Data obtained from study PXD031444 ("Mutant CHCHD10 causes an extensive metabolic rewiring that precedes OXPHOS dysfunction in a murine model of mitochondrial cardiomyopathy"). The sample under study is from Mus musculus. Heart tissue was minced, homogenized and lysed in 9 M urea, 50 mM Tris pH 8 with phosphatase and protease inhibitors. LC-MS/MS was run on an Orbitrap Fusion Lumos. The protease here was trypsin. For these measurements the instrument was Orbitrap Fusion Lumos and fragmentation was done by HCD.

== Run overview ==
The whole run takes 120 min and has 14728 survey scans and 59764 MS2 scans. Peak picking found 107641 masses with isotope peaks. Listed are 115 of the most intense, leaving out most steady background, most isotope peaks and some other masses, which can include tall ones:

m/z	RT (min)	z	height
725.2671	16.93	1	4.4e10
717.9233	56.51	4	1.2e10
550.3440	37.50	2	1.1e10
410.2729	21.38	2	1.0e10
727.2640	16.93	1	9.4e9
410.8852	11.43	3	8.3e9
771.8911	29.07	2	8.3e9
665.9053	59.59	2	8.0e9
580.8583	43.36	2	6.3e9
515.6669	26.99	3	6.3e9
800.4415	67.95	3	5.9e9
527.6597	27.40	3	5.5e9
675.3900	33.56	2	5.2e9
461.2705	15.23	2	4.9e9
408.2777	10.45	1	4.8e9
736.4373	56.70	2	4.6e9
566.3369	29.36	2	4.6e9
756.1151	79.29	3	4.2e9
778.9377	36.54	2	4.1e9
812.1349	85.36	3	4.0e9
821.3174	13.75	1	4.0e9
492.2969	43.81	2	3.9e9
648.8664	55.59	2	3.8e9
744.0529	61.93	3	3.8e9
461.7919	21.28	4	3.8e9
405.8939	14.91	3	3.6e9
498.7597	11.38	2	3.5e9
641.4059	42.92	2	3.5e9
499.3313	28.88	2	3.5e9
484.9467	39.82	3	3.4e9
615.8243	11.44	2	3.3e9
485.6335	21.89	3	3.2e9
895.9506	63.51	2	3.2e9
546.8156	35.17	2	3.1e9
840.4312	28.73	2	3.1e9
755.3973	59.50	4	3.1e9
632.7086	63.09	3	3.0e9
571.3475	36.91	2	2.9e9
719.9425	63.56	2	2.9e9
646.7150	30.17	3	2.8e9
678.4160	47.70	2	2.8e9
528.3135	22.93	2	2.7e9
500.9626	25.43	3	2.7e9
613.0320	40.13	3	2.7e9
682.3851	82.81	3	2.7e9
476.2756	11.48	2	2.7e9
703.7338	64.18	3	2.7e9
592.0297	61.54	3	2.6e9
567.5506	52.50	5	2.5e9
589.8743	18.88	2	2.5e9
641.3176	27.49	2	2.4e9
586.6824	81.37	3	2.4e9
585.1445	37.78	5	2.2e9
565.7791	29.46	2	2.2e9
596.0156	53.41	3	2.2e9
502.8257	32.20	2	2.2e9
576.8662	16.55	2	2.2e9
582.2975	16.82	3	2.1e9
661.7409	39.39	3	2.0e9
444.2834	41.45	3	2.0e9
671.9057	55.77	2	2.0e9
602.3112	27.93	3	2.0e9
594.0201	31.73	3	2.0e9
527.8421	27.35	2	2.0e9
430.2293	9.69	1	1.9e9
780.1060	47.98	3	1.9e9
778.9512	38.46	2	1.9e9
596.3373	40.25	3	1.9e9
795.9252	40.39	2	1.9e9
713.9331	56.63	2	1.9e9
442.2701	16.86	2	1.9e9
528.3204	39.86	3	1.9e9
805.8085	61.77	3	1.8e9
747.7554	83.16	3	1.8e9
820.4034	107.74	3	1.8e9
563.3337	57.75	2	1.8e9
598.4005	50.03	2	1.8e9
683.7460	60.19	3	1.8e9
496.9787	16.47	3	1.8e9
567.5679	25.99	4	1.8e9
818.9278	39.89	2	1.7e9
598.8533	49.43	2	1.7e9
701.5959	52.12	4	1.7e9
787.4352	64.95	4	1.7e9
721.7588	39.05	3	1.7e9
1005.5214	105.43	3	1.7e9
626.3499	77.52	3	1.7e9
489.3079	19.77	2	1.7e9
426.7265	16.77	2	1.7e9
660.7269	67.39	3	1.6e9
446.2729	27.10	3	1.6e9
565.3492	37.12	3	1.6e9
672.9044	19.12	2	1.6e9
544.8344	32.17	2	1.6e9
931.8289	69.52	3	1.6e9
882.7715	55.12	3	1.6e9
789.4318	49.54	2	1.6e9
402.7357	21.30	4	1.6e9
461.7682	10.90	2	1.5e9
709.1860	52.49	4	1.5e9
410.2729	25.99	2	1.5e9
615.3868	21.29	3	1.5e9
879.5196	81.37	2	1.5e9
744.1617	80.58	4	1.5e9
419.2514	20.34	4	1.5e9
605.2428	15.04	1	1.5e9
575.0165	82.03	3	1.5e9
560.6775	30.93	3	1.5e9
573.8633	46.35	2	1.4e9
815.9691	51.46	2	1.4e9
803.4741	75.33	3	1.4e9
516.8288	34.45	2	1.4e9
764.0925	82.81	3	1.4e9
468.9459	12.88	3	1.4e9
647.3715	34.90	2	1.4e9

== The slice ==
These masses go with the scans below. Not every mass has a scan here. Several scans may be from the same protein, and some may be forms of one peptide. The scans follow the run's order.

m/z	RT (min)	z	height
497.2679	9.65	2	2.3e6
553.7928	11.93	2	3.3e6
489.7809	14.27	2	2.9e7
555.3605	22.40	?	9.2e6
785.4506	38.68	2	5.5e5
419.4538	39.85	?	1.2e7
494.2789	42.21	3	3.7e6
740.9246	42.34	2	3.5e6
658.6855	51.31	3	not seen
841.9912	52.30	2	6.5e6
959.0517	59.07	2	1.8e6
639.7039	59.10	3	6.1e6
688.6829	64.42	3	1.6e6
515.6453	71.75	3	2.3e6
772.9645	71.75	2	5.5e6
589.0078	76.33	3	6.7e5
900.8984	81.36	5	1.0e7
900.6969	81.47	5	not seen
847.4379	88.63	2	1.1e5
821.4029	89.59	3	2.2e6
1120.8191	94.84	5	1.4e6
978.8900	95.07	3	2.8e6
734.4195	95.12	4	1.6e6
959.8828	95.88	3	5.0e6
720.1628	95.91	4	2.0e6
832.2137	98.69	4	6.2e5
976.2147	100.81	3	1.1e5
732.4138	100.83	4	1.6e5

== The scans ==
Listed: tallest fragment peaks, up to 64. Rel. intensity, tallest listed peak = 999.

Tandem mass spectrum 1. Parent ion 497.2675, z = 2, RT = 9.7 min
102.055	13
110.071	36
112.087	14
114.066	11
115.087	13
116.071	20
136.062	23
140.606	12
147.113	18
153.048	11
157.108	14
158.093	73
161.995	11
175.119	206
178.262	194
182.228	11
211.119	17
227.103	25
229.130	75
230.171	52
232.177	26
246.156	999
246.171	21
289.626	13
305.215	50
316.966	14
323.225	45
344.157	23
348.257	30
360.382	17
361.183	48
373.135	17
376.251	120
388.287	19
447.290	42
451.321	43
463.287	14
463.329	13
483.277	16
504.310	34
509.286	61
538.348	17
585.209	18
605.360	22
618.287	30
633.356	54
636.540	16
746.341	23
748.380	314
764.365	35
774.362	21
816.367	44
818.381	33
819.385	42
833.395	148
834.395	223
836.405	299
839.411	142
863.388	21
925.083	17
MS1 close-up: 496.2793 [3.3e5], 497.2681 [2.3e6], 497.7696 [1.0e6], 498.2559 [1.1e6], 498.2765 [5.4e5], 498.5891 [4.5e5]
Peak annotations: 175.119 [y1] | 246.156 [y2] | 361.183 [y3] | 618.287 [y6] | 376.251 [b1] | 447.290 [b2] | 504.310 [b3] | 633.356 [b4] | 748.380 [b5] | 157.108 [y1-18] | 158.093 [y1-17] | 229.130 [y2-17] | 344.157 [y3-17] | 348.257 [a1] | 605.360 [a4] | 373.135 [int. AGED] | 102.055 [immonium E] | 112.087 [immonium R-17] | 305.215 [cleaved tag]
Leading candidate: [TMTpro]-AAGEDAR
How sure: 0.99

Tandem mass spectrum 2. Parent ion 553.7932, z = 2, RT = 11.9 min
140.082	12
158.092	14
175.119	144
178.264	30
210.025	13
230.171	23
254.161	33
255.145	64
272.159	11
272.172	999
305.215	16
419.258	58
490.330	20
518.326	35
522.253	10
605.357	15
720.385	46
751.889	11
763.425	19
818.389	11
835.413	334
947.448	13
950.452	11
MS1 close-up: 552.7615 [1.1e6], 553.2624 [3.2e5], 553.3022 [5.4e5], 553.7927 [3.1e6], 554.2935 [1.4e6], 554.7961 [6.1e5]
Peak annotations: 175.119 [y1] | 272.172 [y2] | 419.258 [b1] | 518.326 [b2] | 605.357 [b3] | 720.385 [b4] | 835.413 [b5] | 158.092 [y1-17] | 254.161 [y2-18] | 255.145 [y2-17] | 818.389 [b5-17] | 490.330 [a2] | 305.215 [cleaved tag]
Leading candidate: [TMTpro]-NVSDDPR
How sure: 0.99

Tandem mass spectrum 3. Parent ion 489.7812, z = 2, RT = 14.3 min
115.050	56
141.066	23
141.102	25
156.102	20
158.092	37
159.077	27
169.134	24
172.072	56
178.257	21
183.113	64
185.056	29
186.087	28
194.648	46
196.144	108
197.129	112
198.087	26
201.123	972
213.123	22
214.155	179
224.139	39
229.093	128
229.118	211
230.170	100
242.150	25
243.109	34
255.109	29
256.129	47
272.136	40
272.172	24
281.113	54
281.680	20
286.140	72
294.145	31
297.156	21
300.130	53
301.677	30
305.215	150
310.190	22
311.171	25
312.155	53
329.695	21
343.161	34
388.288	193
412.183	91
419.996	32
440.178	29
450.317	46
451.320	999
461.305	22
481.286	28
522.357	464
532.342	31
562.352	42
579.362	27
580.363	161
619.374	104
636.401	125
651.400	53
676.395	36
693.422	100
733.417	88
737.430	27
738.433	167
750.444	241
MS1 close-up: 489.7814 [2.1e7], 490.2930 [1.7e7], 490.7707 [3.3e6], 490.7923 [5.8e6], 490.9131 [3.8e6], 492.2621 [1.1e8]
Peak annotations: 451.320 [y1] | 522.357 [y2] | 636.401 [y3] | 693.422 [y4] | 750.444 [y5] | 229.118 [b2] | 286.140 [b3] | 343.161 [b4] | 619.374 [y3-17] | 676.395 [y4-17] | 733.417 [y5-17] | 440.178 [b5-17] | 201.123 [a2] | 115.050 [int. GG] | 158.092 [int. NA-28] | 172.072 [int. GN] | 186.087 [int. NA] | 229.093 [int. GGN] | 243.109 [int. GNA] | 300.130 [int. GGNA] | 305.215 [cleaved tag]
Leading candidate: DLGGNAK[TMTpro]
How sure: 0.95

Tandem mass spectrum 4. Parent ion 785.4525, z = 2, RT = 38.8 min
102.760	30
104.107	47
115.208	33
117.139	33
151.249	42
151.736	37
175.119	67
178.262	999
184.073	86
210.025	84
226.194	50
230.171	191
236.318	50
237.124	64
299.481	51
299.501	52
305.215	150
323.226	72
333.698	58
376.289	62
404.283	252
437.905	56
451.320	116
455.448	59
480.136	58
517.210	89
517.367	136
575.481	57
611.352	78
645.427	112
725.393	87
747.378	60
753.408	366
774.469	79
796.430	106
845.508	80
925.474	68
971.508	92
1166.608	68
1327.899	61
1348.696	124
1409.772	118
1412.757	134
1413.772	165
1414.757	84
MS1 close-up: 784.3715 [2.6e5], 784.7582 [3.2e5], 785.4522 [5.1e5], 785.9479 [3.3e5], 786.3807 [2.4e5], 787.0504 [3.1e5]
Peak annotations: 451.320 [y1] | 611.352 [y2] | 725.393 [y3] | 796.430 [y4] | 925.474 [y5] | 1166.608 [y7] | 404.283 [b1] | 517.367 [b2] | 645.427 [b3] | 774.469 [b4] | 845.508 [b5] | 376.289 [a1] | 305.215 [cleaved tag]
Leading candidate: [TMTpro]-VLQEANC[Carbamidomethyl]K[TMTpro]
How sure: 0.99

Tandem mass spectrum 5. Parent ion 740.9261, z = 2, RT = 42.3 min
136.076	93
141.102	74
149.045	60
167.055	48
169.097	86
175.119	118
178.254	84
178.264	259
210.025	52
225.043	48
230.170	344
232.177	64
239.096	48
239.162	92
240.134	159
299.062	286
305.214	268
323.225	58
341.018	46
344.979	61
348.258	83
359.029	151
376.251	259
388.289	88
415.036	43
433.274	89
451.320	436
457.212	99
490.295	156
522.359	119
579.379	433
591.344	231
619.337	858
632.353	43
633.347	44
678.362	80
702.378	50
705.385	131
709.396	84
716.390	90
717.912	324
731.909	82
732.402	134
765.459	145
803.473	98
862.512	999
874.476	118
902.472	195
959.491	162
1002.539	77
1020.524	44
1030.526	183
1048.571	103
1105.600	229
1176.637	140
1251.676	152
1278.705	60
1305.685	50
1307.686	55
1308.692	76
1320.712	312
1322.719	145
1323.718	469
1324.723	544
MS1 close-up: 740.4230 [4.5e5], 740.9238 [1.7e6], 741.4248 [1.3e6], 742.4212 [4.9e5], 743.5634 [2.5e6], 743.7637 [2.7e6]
Peak annotations: 451.320 [y1] | 522.359 [y2] | 579.379 [y3] | 765.459 [y4] | 862.512 [y5] | 1048.571 [y7] | 1105.600 [y8] | 376.251 [b1] | 433.274 [b2] | 490.295 [b3] | 619.337 [b4] | 716.390 [b5] | 902.472 [b6] | 959.491 [b7] | 1030.526 [b8] | 348.258 [a1] | 591.344 [a4] | 874.476 [a6] | 1002.539 [a8] | 305.214 [cleaved tag]
Leading candidate: [TMTpro]-AGGEPWGAK[TMTpro]
How sure: 0.99

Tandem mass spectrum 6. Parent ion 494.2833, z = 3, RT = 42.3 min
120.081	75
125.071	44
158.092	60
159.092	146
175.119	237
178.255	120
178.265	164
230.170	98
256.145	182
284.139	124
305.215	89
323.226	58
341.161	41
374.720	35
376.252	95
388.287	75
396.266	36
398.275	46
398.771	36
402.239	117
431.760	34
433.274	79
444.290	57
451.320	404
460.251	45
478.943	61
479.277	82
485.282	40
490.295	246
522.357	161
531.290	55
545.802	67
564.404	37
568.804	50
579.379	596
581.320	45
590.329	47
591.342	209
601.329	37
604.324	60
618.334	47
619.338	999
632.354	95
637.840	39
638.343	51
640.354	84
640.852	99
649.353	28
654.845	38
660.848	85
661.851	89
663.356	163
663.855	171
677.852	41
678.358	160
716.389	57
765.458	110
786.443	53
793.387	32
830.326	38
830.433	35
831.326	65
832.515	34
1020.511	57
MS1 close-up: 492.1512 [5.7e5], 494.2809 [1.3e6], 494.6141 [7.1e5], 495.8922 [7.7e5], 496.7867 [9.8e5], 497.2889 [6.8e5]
The same neutral mass as scan 5, in a different charge state and at about the same time. Shared peaks include scan 5's b2, b3, b4, b5, y1, y2, y3 and y4.
Peak annotations: 451.320 [y1] | 522.357 [y2] | 579.379 [y3] | 765.458 [y4] | 431.760 [y5^2] | 376.252 [b1] | 433.274 [b2] | 490.295 [b3] | 619.338 [b4] | 716.389 [b5] | 374.720 [y4-17^2] | 601.329 [b4-18] | 591.342 [a4] | 256.145 [int. PW-28] | 284.139 [int. PW] | 341.161 [int. PWG] | 159.092 [immonium W] | 305.215 [cleaved tag]
Leading candidate: [TMTpro]-AGGEPWGAK[TMTpro]
How sure: 0.90

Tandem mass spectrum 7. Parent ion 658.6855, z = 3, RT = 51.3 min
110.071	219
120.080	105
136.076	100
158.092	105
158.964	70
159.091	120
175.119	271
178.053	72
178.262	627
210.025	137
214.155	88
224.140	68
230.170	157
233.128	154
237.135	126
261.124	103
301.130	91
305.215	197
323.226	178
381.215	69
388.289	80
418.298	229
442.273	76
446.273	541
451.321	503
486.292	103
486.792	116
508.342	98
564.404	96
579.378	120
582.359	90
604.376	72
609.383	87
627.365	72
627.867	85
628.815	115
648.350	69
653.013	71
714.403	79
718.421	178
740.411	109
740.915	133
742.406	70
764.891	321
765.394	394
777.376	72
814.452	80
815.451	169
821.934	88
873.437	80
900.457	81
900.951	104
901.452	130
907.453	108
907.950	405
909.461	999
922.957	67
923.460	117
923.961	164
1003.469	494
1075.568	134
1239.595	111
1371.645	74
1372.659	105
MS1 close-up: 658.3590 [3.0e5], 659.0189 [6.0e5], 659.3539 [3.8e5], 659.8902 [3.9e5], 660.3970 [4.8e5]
Peak annotations: 175.119 [y1] | 446.273 [y4] | 777.376 [y7] | 1003.469 [y9] | 628.815 [y11^2] | 418.298 [b1] | 604.376 [b2] | 718.421 [b3] | 486.292 [b5^2] | 764.891 [b10^2] | 900.457 [b13^2] | 158.092 [y1-17] | 1239.595 [y11-17] | 653.013 [precursor-17^3] | 159.091 [immonium W] | 305.215 [cleaved tag] | 486.792 [b5^2+i] | 765.394 [b10^2+i] | 900.951 [b13^2+i] | 901.452 [b13^2+2i]
Leading candidate: [TMTpro]-LWNPRPESEDLTGR
How sure: 0.99

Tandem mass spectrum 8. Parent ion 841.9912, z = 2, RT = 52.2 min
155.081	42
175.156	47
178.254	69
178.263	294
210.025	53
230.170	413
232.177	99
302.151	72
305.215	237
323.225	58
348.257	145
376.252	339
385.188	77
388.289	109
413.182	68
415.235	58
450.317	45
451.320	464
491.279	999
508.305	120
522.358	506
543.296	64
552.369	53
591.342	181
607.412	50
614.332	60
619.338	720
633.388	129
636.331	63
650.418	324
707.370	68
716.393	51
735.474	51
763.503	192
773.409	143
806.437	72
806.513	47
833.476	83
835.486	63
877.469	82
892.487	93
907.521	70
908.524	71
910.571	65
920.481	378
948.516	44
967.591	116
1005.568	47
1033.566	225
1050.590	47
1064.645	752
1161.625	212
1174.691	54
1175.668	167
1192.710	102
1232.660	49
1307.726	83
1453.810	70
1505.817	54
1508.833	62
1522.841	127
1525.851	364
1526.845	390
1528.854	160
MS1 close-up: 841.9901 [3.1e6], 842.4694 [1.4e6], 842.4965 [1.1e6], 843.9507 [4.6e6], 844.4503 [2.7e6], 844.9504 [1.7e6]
Peak annotations: 451.320 [y1] | 522.358 [y2] | 650.418 [y3] | 763.503 [y4] | 910.571 [y5] | 967.591 [y6] | 1064.645 [y7] | 1192.710 [y8] | 1307.726 [y9] | 376.252 [b1] | 491.279 [b2] | 619.338 [b3] | 716.393 [b4] | 773.409 [b5] | 920.481 [b6] | 1033.566 [b7] | 1161.625 [b8] | 1232.660 [b9] | 633.388 [y3-17] | 1175.668 [y8-17] | 348.257 [a1] | 591.342 [a3] | 892.487 [a6] | 1005.568 [a7] | 833.476 [precursor-17^2] | 155.081 [int. PG] | 302.151 [int. PGF] | 415.235 [int. PGFL] | 543.296 [int. PGFLQ] | 614.332 [int. PGFLQA] | 305.215 [cleaved tag]
Leading candidate: [TMTpro]-ADQPGFLQAK[TMTpro]
How sure: 0.99

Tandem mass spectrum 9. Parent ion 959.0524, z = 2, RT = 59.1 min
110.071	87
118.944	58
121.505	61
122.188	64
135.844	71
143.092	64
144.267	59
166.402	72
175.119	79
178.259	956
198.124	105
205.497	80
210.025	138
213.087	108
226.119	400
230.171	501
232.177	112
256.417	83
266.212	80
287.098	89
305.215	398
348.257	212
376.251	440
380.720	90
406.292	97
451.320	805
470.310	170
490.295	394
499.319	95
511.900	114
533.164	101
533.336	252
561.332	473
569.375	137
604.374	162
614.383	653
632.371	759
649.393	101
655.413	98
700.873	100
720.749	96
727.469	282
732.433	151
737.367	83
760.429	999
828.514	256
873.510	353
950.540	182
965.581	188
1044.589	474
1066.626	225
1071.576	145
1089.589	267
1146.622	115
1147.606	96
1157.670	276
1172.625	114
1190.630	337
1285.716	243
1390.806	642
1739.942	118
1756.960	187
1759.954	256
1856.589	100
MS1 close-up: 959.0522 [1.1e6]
Peak annotations: 451.320 [y1] | 614.383 [y2] | 727.469 [y3] | 828.514 [y4] | 1044.589 [y6] | 1157.670 [y7] | 1285.716 [y8] | 376.251 [b1] | 490.295 [b2] | 561.332 [b3] | 632.371 [b4] | 760.429 [b5] | 873.510 [b6] | 1089.589 [b8] | 1190.630 [b9] | 1071.576 [b8-18] | 1172.625 [b9-18] | 348.257 [a1] | 533.336 [a3] | 604.374 [a4] | 732.433 [a5] | 950.540 [precursor-17^2] | 305.215 [cleaved tag]
Leading candidate: [TMTpro]-ANAAQLSETLYK[TMTpro]
How sure: 0.99

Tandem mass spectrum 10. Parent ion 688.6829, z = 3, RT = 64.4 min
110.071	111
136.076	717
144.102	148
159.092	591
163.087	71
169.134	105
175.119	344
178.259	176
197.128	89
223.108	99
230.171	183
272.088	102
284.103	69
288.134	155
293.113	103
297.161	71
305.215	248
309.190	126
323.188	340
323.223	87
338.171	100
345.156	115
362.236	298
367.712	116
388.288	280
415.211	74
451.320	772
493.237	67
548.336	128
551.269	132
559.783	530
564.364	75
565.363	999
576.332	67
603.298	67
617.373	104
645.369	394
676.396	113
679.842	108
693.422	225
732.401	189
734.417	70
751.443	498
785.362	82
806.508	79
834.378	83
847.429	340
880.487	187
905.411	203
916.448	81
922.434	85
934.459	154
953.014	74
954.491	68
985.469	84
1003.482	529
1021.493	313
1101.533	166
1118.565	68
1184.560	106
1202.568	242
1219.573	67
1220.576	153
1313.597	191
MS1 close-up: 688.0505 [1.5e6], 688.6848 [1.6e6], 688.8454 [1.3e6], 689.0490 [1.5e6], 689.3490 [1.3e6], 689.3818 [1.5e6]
Peak annotations: 451.320 [y1] | 565.363 [y2] | 751.443 [y3] | 880.487 [y4] | 362.236 [b1] | 645.369 [b3] | 732.401 [b4] | 847.429 [b5] | 934.459 [b6] | 1021.493 [b7] | 1184.560 [b8] | 1313.597 [b9] | 548.336 [y2-17] | 734.417 [y3-17] | 367.712 [y3-17^2] | 916.448 [b6-18] | 1003.482 [b7-18] | 617.373 [a3] | 293.113 [int. YE] | 136.076 [immonium Y] | 159.092 [immonium W] | 305.215 [cleaved tag]
Leading candidate: [TMTpro]-GPWSDSSYEWNK[TMTpro]
How sure: 0.99

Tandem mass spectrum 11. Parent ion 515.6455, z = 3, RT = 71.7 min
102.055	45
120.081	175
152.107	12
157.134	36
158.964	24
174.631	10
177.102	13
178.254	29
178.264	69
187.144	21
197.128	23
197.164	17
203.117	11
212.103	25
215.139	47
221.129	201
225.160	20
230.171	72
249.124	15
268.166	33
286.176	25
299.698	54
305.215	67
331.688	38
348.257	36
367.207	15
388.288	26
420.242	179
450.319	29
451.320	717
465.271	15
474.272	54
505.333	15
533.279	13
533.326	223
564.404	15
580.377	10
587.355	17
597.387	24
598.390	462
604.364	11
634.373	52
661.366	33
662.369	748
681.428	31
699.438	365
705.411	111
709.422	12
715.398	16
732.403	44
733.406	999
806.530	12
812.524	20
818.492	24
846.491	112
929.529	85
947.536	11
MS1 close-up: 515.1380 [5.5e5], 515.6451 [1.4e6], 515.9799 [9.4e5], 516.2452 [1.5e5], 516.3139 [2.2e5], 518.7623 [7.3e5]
Peak annotations: 451.320 [y1] | 598.390 [y2] | 299.698 [y2^2] | 699.438 [y3] | 812.524 [y4] | 420.242 [b1] | 533.326 [b2] | 662.369 [b3] | 733.406 [b4] | 846.491 [b5] | 947.536 [b6] | 580.377 [y2-18] | 681.428 [y3-18] | 715.398 [b4-18] | 929.529 [b6-18] | 505.333 [a2] | 634.373 [a3] | 705.411 [a4] | 818.492 [a5] | 187.144 [int. IT-28] | 197.128 [int. IT-18] | 215.139 [int. IT] | 221.129 [int. TF-28] | 249.124 [int. TF] | 268.166 [int. AIT-18] | 286.176 [int. AIT] | 102.055 [immonium E] | 120.081 [immonium F] | 305.215 [cleaved tag]
Leading candidate: [TMTpro]-DLEAITFK[TMTpro]
How sure: 0.99

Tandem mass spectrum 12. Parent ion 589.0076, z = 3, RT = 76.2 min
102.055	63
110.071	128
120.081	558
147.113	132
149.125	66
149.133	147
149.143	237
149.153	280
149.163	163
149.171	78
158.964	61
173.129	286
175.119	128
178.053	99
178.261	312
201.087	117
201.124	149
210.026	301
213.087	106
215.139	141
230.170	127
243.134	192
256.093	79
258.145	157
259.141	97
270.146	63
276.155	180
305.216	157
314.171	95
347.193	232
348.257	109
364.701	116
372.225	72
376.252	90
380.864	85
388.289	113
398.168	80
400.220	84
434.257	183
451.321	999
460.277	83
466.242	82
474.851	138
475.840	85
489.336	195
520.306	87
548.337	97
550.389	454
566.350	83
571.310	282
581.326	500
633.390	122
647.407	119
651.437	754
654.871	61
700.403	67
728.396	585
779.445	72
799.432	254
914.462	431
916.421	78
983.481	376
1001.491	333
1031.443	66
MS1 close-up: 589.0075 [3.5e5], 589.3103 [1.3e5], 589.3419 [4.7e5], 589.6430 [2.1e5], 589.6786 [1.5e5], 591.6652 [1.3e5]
Peak annotations: 451.321 [y1] | 550.389 [y2] | 651.437 [y3] | 434.257 [b1] | 581.326 [b2] | 728.396 [b3] | 799.432 [b4] | 914.462 [b5] | 1001.491 [b6] | 983.481 [b6-18] | 700.403 [a3] | 173.129 [int. SI-28] | 201.124 [int. SI] | 215.139 [int. IT] | 102.055 [immonium E] | 120.081 [immonium F] | 305.216 [cleaved tag]
Leading candidate: [TMTpro]-EFFAN[Deamidated]SITVK[TMTpro]
How sure: 0.90

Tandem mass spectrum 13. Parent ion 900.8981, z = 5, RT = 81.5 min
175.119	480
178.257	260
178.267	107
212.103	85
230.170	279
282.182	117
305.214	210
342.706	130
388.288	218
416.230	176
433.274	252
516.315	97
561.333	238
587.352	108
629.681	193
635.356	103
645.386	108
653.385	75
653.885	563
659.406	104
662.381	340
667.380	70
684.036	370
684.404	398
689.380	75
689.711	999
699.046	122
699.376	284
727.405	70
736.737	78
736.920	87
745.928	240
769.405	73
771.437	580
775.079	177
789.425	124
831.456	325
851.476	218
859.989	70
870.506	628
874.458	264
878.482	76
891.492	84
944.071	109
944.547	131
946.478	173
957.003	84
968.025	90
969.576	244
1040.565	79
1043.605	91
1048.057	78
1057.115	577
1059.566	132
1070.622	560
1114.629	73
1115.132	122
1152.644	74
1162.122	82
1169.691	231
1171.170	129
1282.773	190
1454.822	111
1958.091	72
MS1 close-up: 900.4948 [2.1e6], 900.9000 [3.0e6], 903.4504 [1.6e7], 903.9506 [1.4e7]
Peak annotations: 175.119 [y1] | 516.315 [y4] | 587.352 [y5] | 684.404 [y6] | 342.706 [y6^2] | 771.437 [y7] | 870.506 [y8] | 969.576 [y9] | 1070.622 [y10] | 1169.691 [y11] | 1282.773 [y12] | 1454.822 [y14] | 944.071 [y15^2] | 1057.115 [y17^2] | 1114.629 [y18^2] | 1171.170 [y19^2] | 433.274 [b1] | 561.333 [b2] | 662.381 [b3] | 874.458 [b5] | 653.885 [b6^2] | 745.928 [b8^2] | 851.476 [b10^2] | 667.380 [y6-17] | 736.920 [b8-18^2] | 212.103 [int. PN] | 282.182 [int. PAL] | 645.386 [int. PDK[TMTpro]] | 659.406 [int. PEK[TMTpro]] | 831.456 [int. PEK[TMTpro]GD] | 305.214 [cleaved tag] | 1115.132 [y18^2+i]
Leading candidate: [TMTpro]-QQTPDK[TMTpro]PSPNM[Oxidation]FYIDPEK[TMTpro]GDIVTVVSPALLDR with an M+1 precursor
How sure: 0.98

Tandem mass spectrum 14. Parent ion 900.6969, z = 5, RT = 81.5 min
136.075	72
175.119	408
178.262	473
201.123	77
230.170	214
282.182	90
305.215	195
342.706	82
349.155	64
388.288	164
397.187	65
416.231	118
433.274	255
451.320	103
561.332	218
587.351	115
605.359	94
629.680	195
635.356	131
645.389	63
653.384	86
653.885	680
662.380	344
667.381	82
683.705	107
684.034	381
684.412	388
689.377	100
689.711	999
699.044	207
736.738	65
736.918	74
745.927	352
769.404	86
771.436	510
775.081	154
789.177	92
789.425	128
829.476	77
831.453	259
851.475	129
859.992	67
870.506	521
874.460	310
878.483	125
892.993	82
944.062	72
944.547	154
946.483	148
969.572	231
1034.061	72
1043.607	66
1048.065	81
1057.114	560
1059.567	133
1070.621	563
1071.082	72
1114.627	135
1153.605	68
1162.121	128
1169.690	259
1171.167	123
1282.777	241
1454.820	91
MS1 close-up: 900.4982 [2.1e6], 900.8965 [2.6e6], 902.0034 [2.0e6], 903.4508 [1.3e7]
Peak annotations: 175.119 [y1] | 587.351 [y5] | 342.706 [y6^2] | 771.436 [y7] | 870.506 [y8] | 969.572 [y9] | 1070.621 [y10] | 1169.690 [y11] | 1282.777 [y12] | 1454.820 [y14] | 944.062 [y15^2] | 1057.114 [y17^2] | 1114.627 [y18^2] | 1171.167 [y19^2] | 433.274 [b1] | 561.332 [b2] | 662.380 [b3] | 874.460 [b5] | 653.885 [b6^2] | 745.927 [b8^2] | 851.475 [b10^2] | 667.381 [y6-17] | 736.918 [b8-18^2] | 201.123 [int. VT] | 282.182 [int. PAL] | 605.359 [int. K[TMTpro]GD] | 645.389 [int. PDK[TMTpro]] | 829.476 [int. PDK[TMTpro]PS] | 831.453 [int. PEK[TMTpro]GD] | 136.075 [immonium Y] | 305.215 [cleaved tag]
Leading candidate: [TMTpro]-QQTPDK[TMTpro]PSPNM[Oxidation]FYIDPEK[TMTpro]GDIVTVVSPALLDR
How sure: 0.99

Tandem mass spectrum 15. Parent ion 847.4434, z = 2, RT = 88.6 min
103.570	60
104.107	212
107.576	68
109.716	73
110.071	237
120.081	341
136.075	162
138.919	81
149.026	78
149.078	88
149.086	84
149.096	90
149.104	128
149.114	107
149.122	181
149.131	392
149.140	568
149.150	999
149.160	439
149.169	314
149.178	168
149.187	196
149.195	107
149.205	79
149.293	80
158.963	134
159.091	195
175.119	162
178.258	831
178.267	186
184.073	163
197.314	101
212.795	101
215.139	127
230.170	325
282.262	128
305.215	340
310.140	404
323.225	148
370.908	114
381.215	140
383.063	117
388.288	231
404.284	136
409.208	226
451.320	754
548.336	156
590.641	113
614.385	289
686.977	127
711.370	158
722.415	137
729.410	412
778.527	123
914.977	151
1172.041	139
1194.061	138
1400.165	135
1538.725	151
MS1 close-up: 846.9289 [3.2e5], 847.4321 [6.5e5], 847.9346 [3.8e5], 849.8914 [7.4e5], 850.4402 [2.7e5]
Peak annotations: -
Leading candidate: no peptide assigned

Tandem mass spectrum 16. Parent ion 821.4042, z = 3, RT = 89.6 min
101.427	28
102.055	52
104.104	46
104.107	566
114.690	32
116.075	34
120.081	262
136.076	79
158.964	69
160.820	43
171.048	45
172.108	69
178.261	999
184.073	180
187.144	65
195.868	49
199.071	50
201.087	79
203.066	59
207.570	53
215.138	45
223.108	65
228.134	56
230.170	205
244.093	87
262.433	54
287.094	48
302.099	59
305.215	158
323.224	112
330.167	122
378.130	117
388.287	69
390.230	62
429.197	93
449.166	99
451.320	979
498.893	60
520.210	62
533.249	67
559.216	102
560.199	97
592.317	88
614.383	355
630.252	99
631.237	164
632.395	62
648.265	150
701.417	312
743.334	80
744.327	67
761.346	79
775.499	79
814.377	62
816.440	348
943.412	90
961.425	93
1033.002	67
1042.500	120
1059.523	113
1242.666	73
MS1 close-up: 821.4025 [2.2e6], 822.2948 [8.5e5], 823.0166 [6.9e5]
Peak annotations: 451.320 [y1] | 614.383 [y2] | 701.417 [y3] | 816.440 [y4] | 1059.523 [y6] | 648.265 [b6] | 761.346 [b7] | 961.425 [b9] | 1042.500 [y6-17] | 559.216 [b5-18] | 560.199 [b5-17] | 630.252 [b6-18] | 631.237 [b6-17] | 743.334 [b7-18] | 744.327 [b7-17] | 814.377 [b8-18] | 943.412 [b9-18] | 172.108 [a2] | 187.144 [int. TL-28] | 201.087 [int. AE] | 203.066 [int. DS] | 215.138 [int. TL] | 228.134 [int. LN] | 244.093 [int. NE] | 302.099 [int. DDA] | 330.167 [int. LDT] | 378.130 [int. FDD] | 429.197 [int. AELD] | 449.166 [int. AFDD] | 102.055 [immonium E] | 120.081 [immonium F] | 136.076 [immonium Y] | 305.215 [cleaved tag]
Leading candidate: QAFDDAIAELDTLNEDSYK[TMTpro]
How sure: 0.90

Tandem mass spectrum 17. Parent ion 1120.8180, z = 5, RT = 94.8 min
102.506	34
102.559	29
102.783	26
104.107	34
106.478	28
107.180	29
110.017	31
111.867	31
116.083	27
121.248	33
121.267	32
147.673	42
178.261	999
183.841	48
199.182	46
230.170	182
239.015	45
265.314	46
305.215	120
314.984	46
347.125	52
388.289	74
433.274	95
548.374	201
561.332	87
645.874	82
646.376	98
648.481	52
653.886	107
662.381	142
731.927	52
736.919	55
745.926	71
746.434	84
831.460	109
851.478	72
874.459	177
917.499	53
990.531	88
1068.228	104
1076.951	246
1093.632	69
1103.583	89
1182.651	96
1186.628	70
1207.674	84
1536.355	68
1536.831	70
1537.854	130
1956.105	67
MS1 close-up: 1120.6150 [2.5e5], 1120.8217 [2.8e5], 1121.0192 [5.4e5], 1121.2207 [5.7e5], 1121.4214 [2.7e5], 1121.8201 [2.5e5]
Peak annotations: 548.374 [y2] | 645.874 [y8^2] | 1093.632 [y17^2] | 1076.951 [y24^3] | 433.274 [b1] | 561.332 [b2] | 662.381 [b3] | 874.459 [b5] | 653.886 [b6^2] | 745.926 [b8^2] | 851.478 [b10^2] | 990.531 [b12^2] | 736.919 [b8-18^2] | 746.434 [int. TPDK[TMTpro]] | 831.460 [int. PEK[TMTpro]GD] | 305.215 [cleaved tag] | 646.376 [y8^2+i]
Leading candidate: [TMTpro]-QQTPDK[TMTpro]PSPNMFYIDPEK[TMTpro]GDIVTVVSPALLDRETLENPK[TMTpro] with an M+1 precursor
How sure: 0.85
Other candidates: something unlisted [0.15]

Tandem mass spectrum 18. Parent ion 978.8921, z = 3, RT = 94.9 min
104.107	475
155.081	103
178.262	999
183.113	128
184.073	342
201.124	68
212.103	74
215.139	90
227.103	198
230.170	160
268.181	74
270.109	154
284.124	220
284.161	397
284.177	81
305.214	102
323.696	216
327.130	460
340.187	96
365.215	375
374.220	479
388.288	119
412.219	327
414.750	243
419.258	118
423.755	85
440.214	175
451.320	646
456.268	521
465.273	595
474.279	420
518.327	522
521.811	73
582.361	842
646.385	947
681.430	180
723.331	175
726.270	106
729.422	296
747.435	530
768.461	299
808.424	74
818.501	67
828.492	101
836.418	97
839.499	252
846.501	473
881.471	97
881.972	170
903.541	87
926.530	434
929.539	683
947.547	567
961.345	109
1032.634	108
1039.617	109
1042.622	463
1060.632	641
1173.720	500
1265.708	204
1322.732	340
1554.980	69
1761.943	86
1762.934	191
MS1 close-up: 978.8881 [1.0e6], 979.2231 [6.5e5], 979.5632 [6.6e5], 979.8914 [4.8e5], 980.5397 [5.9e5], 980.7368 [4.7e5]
Peak annotations: 451.320 [y1] | 582.361 [y2] | 681.430 [y3] | 768.461 [y4] | 839.499 [y5] | 926.530 [y6] | 1039.617 [y7] | 1265.708 [y9] | 1322.732 [y10] | 1761.943 [y15] | 881.471 [y15^2] | 419.258 [b2] | 518.327 [b3] | 646.385 [b4] | 747.435 [b5] | 846.501 [b6] | 947.547 [b7] | 1060.632 [b8] | 1173.720 [b9] | 729.422 [b5-18] | 828.492 [b6-18] | 929.539 [b7-18] | 1042.622 [b8-18] | 818.501 [a6] | 1032.634 [a8] | 155.081 [int. PG] | 183.113 [int. TV-18] | 201.124 [int. TV] | 215.139 [int. TL] | 227.103 [int. PE] | 270.109 [int. PGD] | 284.124 [int. GPE] | 327.130 [int. PGDG] | 340.187 [int. PEI] | 440.214 [int. PGDGI] | 305.214 [cleaved tag] | 881.972 [y15^2+i]
Leading candidate: [TMTpro]-GGVQTVTLIPGDGIGPEISASVMK[TMTpro]
How sure: 0.99

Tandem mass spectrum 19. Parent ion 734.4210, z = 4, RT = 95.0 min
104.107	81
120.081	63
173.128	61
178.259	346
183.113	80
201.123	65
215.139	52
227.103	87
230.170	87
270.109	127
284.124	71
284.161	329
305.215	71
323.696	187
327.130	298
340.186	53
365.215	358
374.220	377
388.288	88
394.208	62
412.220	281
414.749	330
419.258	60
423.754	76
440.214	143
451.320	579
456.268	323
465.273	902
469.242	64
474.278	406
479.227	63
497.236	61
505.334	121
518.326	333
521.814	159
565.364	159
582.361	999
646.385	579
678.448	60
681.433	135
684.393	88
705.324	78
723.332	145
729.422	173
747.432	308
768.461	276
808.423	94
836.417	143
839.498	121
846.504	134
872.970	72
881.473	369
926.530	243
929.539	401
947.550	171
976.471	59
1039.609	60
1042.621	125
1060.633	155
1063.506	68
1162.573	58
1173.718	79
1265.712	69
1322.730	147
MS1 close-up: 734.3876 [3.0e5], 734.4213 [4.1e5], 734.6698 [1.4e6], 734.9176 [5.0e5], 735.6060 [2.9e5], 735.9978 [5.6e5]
Same neutral mass as scan 18, in a different charge state and at about the same time. Recurring here: that scan's y3, y4, y5, y6, y7, y9, y10 and y15^2.
Peak annotations: 451.320 [y1] | 582.361 [y2] | 681.433 [y3] | 768.461 [y4] | 839.498 [y5] | 926.530 [y6] | 1039.609 [y7] | 1265.712 [y9] | 1322.730 [y10] | 881.473 [y15^2] | 419.258 [b2] | 518.326 [b3] | 646.385 [b4] | 747.432 [b5] | 846.504 [b6] | 947.550 [b7] | 1060.633 [b8] | 1173.718 [b9] | 729.422 [b5-18] | 929.539 [b7-18] | 1042.621 [b8-18] | 173.128 [int. TV-28] | 183.113 [int. TV-18] | 201.123 [int. TV] | 215.139 [int. TL] | 227.103 [int. PE] | 270.109 [int. PGD] | 284.124 [int. GPE] | 327.130 [int. PGDG] | 340.186 [int. PEI] | 440.214 [int. PGDGI] | 497.236 [int. PGDGIG] | 305.215 [cleaved tag]
Leading candidate: [TMTpro]-GGVQTVTLIPGDGIGPEISASVMK[TMTpro]
How sure: 0.99

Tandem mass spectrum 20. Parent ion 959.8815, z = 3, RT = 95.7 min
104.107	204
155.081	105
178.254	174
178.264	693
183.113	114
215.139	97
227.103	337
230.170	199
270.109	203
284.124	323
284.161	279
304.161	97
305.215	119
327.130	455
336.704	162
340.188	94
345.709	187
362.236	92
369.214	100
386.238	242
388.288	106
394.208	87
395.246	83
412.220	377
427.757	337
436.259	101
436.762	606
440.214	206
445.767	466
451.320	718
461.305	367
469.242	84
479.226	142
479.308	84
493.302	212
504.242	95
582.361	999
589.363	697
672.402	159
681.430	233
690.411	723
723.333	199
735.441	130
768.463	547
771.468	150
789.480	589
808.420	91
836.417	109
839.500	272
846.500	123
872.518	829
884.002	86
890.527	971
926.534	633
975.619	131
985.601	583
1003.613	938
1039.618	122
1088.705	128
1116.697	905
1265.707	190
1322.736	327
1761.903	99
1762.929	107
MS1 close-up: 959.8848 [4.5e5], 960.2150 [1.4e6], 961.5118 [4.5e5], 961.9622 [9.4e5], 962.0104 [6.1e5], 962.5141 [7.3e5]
Against scan 18, the neutral mass is about 57.03 Da lighter. The peaks in common include scan 18's y2, y3, y4, y5, y6, y7, y9 and y10. Shifted by that mass: that scan's b2 to 362.236 (b1 here), b3 to 461.305 (b2 here), b4 to 589.363 (b3 here), b5 to 690.411 (b4 here), b6 to 789.480 (b5 here).
Peak annotations: 451.320 [y1] | 582.361 [y2] | 681.430 [y3] | 768.463 [y4] | 839.500 [y5] | 926.534 [y6] | 1039.618 [y7] | 1265.707 [y9] | 1322.736 [y10] | 362.236 [b1] | 461.305 [b2] | 589.363 [b3] | 690.411 [b4] | 789.480 [b5] | 890.527 [b6] | 1003.613 [b7] | 1116.697 [b8] | 672.402 [b4-18] | 771.468 [b5-18] | 872.518 [b6-18] | 985.601 [b7-18] | 975.619 [a7] | 1088.705 [a8] | 155.081 [int. PG] | 215.139 [int. TL] | 227.103 [int. PE] | 270.109 [int. PGD] | 284.124 [int. GPE] | 327.130 [int. PGDG] | 340.188 [int. PEI] | 440.214 [int. PGDGI] | 305.215 [cleaved tag]
Leading candidate: [TMTpro]-GVQTVTLIPGDGIGPEISASVMK[TMTpro]
How sure: 0.99

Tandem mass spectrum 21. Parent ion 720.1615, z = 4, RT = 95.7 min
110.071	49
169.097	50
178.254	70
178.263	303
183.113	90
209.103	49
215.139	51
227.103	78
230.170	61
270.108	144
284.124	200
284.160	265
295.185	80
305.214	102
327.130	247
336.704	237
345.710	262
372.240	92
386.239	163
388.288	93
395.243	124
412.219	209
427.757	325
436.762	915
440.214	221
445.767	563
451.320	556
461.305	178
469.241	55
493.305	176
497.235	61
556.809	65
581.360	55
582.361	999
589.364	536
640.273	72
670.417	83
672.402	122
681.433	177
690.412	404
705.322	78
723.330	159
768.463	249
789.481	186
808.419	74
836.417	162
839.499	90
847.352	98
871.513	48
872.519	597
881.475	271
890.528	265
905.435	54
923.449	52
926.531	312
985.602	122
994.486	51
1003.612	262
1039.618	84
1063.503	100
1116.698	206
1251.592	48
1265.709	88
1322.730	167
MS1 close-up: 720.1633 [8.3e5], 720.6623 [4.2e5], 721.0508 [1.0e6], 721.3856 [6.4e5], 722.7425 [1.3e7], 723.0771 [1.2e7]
The same neutral mass as scan 20, in a different charge state and at about the same time. Recurring here: that scan's y2, y3, y4, y5, y6, y7, y9 and y10.
Peak annotations: 451.320 [y1] | 582.361 [y2] | 681.433 [y3] | 768.463 [y4] | 839.499 [y5] | 926.531 [y6] | 1039.618 [y7] | 1265.709 [y9] | 1322.730 [y10] | 881.475 [y15^2] | 461.305 [b2] | 589.364 [b3] | 690.412 [b4] | 789.481 [b5] | 890.528 [b6] | 1003.612 [b7] | 1116.698 [b8] | 672.402 [b4-18] | 872.519 [b6-18] | 985.602 [b7-18] | 215.139 [int. TL] | 227.103 [int. PE] | 270.108 [int. PGD] | 284.124 [int. GPE] | 327.130 [int. PGDG] | 440.214 [int. PGDGI] | 497.235 [int. PGDGIG] | 305.214 [cleaved tag]
Leading candidate: [TMTpro]-GVQTVTLIPGDGIGPEISASVMK[TMTpro]
How sure: 0.99

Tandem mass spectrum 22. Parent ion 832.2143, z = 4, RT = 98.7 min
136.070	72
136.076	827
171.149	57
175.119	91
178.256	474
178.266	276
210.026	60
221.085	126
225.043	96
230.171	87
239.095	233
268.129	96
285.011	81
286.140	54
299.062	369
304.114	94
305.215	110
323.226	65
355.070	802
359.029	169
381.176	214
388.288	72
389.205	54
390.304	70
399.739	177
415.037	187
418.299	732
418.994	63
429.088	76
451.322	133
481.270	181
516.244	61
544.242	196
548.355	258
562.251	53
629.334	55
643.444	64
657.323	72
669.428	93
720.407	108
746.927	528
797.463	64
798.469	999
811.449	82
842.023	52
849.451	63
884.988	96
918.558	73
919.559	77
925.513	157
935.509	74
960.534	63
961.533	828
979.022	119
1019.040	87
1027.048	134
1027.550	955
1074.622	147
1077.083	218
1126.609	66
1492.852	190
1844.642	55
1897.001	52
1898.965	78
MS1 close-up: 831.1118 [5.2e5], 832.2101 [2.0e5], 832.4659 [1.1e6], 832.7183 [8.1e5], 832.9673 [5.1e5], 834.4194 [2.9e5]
Peak annotations: 175.119 [y1] | 548.355 [y4] | 720.407 [y6] | 849.451 [y7] | 1492.852 [y10] | 746.927 [y10^2] | 811.449 [y11^2] | 884.988 [y12^2] | 935.509 [y13^2] | 979.022 [y14^2] | 1027.550 [y15^2] | 1077.083 [y16^2] | 1126.609 [y17^2] | 418.299 [b1] | 669.428 [b4] | 798.469 [b5] | 961.533 [b6] | 1074.622 [b7] | 1019.040 [y15-17^2] | 390.304 [a1] | 268.129 [int. PST-18] | 286.140 [int. PST] | 381.176 [int. PPGE] | 544.242 [int. PPGEY] | 562.251 [int. PSTFE] | 657.323 [int. PPGEYI] | 136.076 [immonium Y] | 305.215 [cleaved tag]
Leading candidate: [TMTpro]-LPPGEYIVVPSTFEPNK[TMTpro]EGDFLLR
How sure: 0.99

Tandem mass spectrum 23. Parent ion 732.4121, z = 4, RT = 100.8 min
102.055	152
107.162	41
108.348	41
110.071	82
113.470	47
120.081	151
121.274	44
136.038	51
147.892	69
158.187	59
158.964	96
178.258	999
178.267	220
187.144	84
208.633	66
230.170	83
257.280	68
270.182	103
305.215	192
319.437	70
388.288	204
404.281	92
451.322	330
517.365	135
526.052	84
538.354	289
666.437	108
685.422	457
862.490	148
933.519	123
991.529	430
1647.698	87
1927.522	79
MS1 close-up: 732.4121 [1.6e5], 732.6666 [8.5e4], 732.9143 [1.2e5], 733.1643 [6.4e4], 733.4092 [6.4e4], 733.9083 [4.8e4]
Peak annotations: 451.322 [y1] | 538.354 [y2] | 685.422 [y3] | 666.437 [y6^2] | 404.281 [b1] | 517.365 [b2] | 862.490 [b5] | 991.529 [b6] | 102.055 [immonium E] | 120.081 [immonium F] | 305.215 [cleaved tag]
Leading candidate: [TMTpro]-VLSEEEIDDNFK[TMTpro]TLFSK[TMTpro]
How sure: 0.99

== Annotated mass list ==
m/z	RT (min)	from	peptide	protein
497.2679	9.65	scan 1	[TMTpro]-AAGEDAR	Nrap
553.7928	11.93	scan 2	[TMTpro]-NVSDDPR	Nrap
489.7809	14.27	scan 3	DLGGNAK[TMTpro]	Idh3a
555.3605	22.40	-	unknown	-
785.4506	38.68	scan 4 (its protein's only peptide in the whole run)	[TMTpro]-VLQEANC[Carbamidomethyl]K[TMTpro]	Coro2b (rests on one peptide)
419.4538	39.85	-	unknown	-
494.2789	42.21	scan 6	[TMTpro]-AGGEPWGAK[TMTpro]	Ccar2
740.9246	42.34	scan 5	[TMTpro]-AGGEPWGAK[TMTpro]	Ccar2
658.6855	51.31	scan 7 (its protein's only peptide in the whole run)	[TMTpro]-LWNPRPESEDLTGR	Wdtc1 (rests on one peptide)
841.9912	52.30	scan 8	[TMTpro]-ADQPGFLQAK[TMTpro]	Nrap
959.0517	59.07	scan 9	[TMTpro]-ANAAQLSETLYK[TMTpro]	Nrap
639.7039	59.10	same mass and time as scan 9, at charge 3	[TMTpro]-ANAAQLSETLYK[TMTpro]	Nrap
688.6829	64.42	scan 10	[TMTpro]-GPWSDSSYEWNK[TMTpro]	Capn1
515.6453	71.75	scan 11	[TMTpro]-DLEAITFK[TMTpro]	Capn1
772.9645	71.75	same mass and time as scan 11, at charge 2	[TMTpro]-DLEAITFK[TMTpro]	Capn1
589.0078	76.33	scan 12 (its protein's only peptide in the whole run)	[TMTpro]-EFFAN[Deamidated]SITVK[TMTpro]	Dnajc28 (rests on one peptide)
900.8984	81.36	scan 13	[TMTpro]-QQTPDK[TMTpro]PSPNM[Oxidation]FYIDPEK[TMTpro]GDIVTVVSPALLDR with an M+1 precursor	Cdh13
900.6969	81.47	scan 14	[TMTpro]-QQTPDK[TMTpro]PSPNM[Oxidation]FYIDPEK[TMTpro]GDIVTVVSPALLDR	Cdh13
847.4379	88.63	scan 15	unknown	-
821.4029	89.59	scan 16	QAFDDAIAELDTLNEDSYK[TMTpro]	Ywhah
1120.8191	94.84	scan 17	[TMTpro]-QQTPDK[TMTpro]PSPNMFYIDPEK[TMTpro]GDIVTVVSPALLDRETLENPK[TMTpro] with an M+1 precursor	Cdh13
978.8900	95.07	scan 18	[TMTpro]-GGVQTVTLIPGDGIGPEISASVMK[TMTpro]	Idh3a
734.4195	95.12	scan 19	[TMTpro]-GGVQTVTLIPGDGIGPEISASVMK[TMTpro]	Idh3a
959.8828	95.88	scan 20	[TMTpro]-GVQTVTLIPGDGIGPEISASVMK[TMTpro]	Idh3a
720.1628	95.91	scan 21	[TMTpro]-GVQTVTLIPGDGIGPEISASVMK[TMTpro]	Idh3a
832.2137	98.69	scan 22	[TMTpro]-LPPGEYIVVPSTFEPNK[TMTpro]EGDFLLR	Capn1
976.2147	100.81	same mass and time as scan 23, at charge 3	[TMTpro]-VLSEEEIDDNFK[TMTpro]TLFSK[TMTpro]	Capn1
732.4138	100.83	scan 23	[TMTpro]-VLSEEEIDDNFK[TMTpro]TLFSK[TMTpro]	Capn1

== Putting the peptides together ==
- Scans 1, 2, 8 and 9: 4 peptides of Nebulin-related-anchoring protein (Nrap, Q80XB4). These scans cover residues 773-784, 1236-1242, 1321-1327 and 1601-1610 of its 1728 residues.
- Scans 3, 18, 19, 20 and 21: 3 peptides of Isocitrate dehydrogenase [NAD] subunit alpha, mitochondrial (Idh3a, Q9D6R2). These scans cover residues 29-52 and 344-350 of its 366 residues.
- Scans 10, 11, 22 and 23: 4 peptides of Calpain-1 catalytic subunit (Capn1, O35350). These scans cover residues 259-266, 305-316, 488-511 and 536-552 of its 713 residues.
- Scans 13, 14 and 17: 2 peptides of Cadherin-13 (Cdh13, Q9WTR5). These scans cover residues 288-326 of its 714 residues.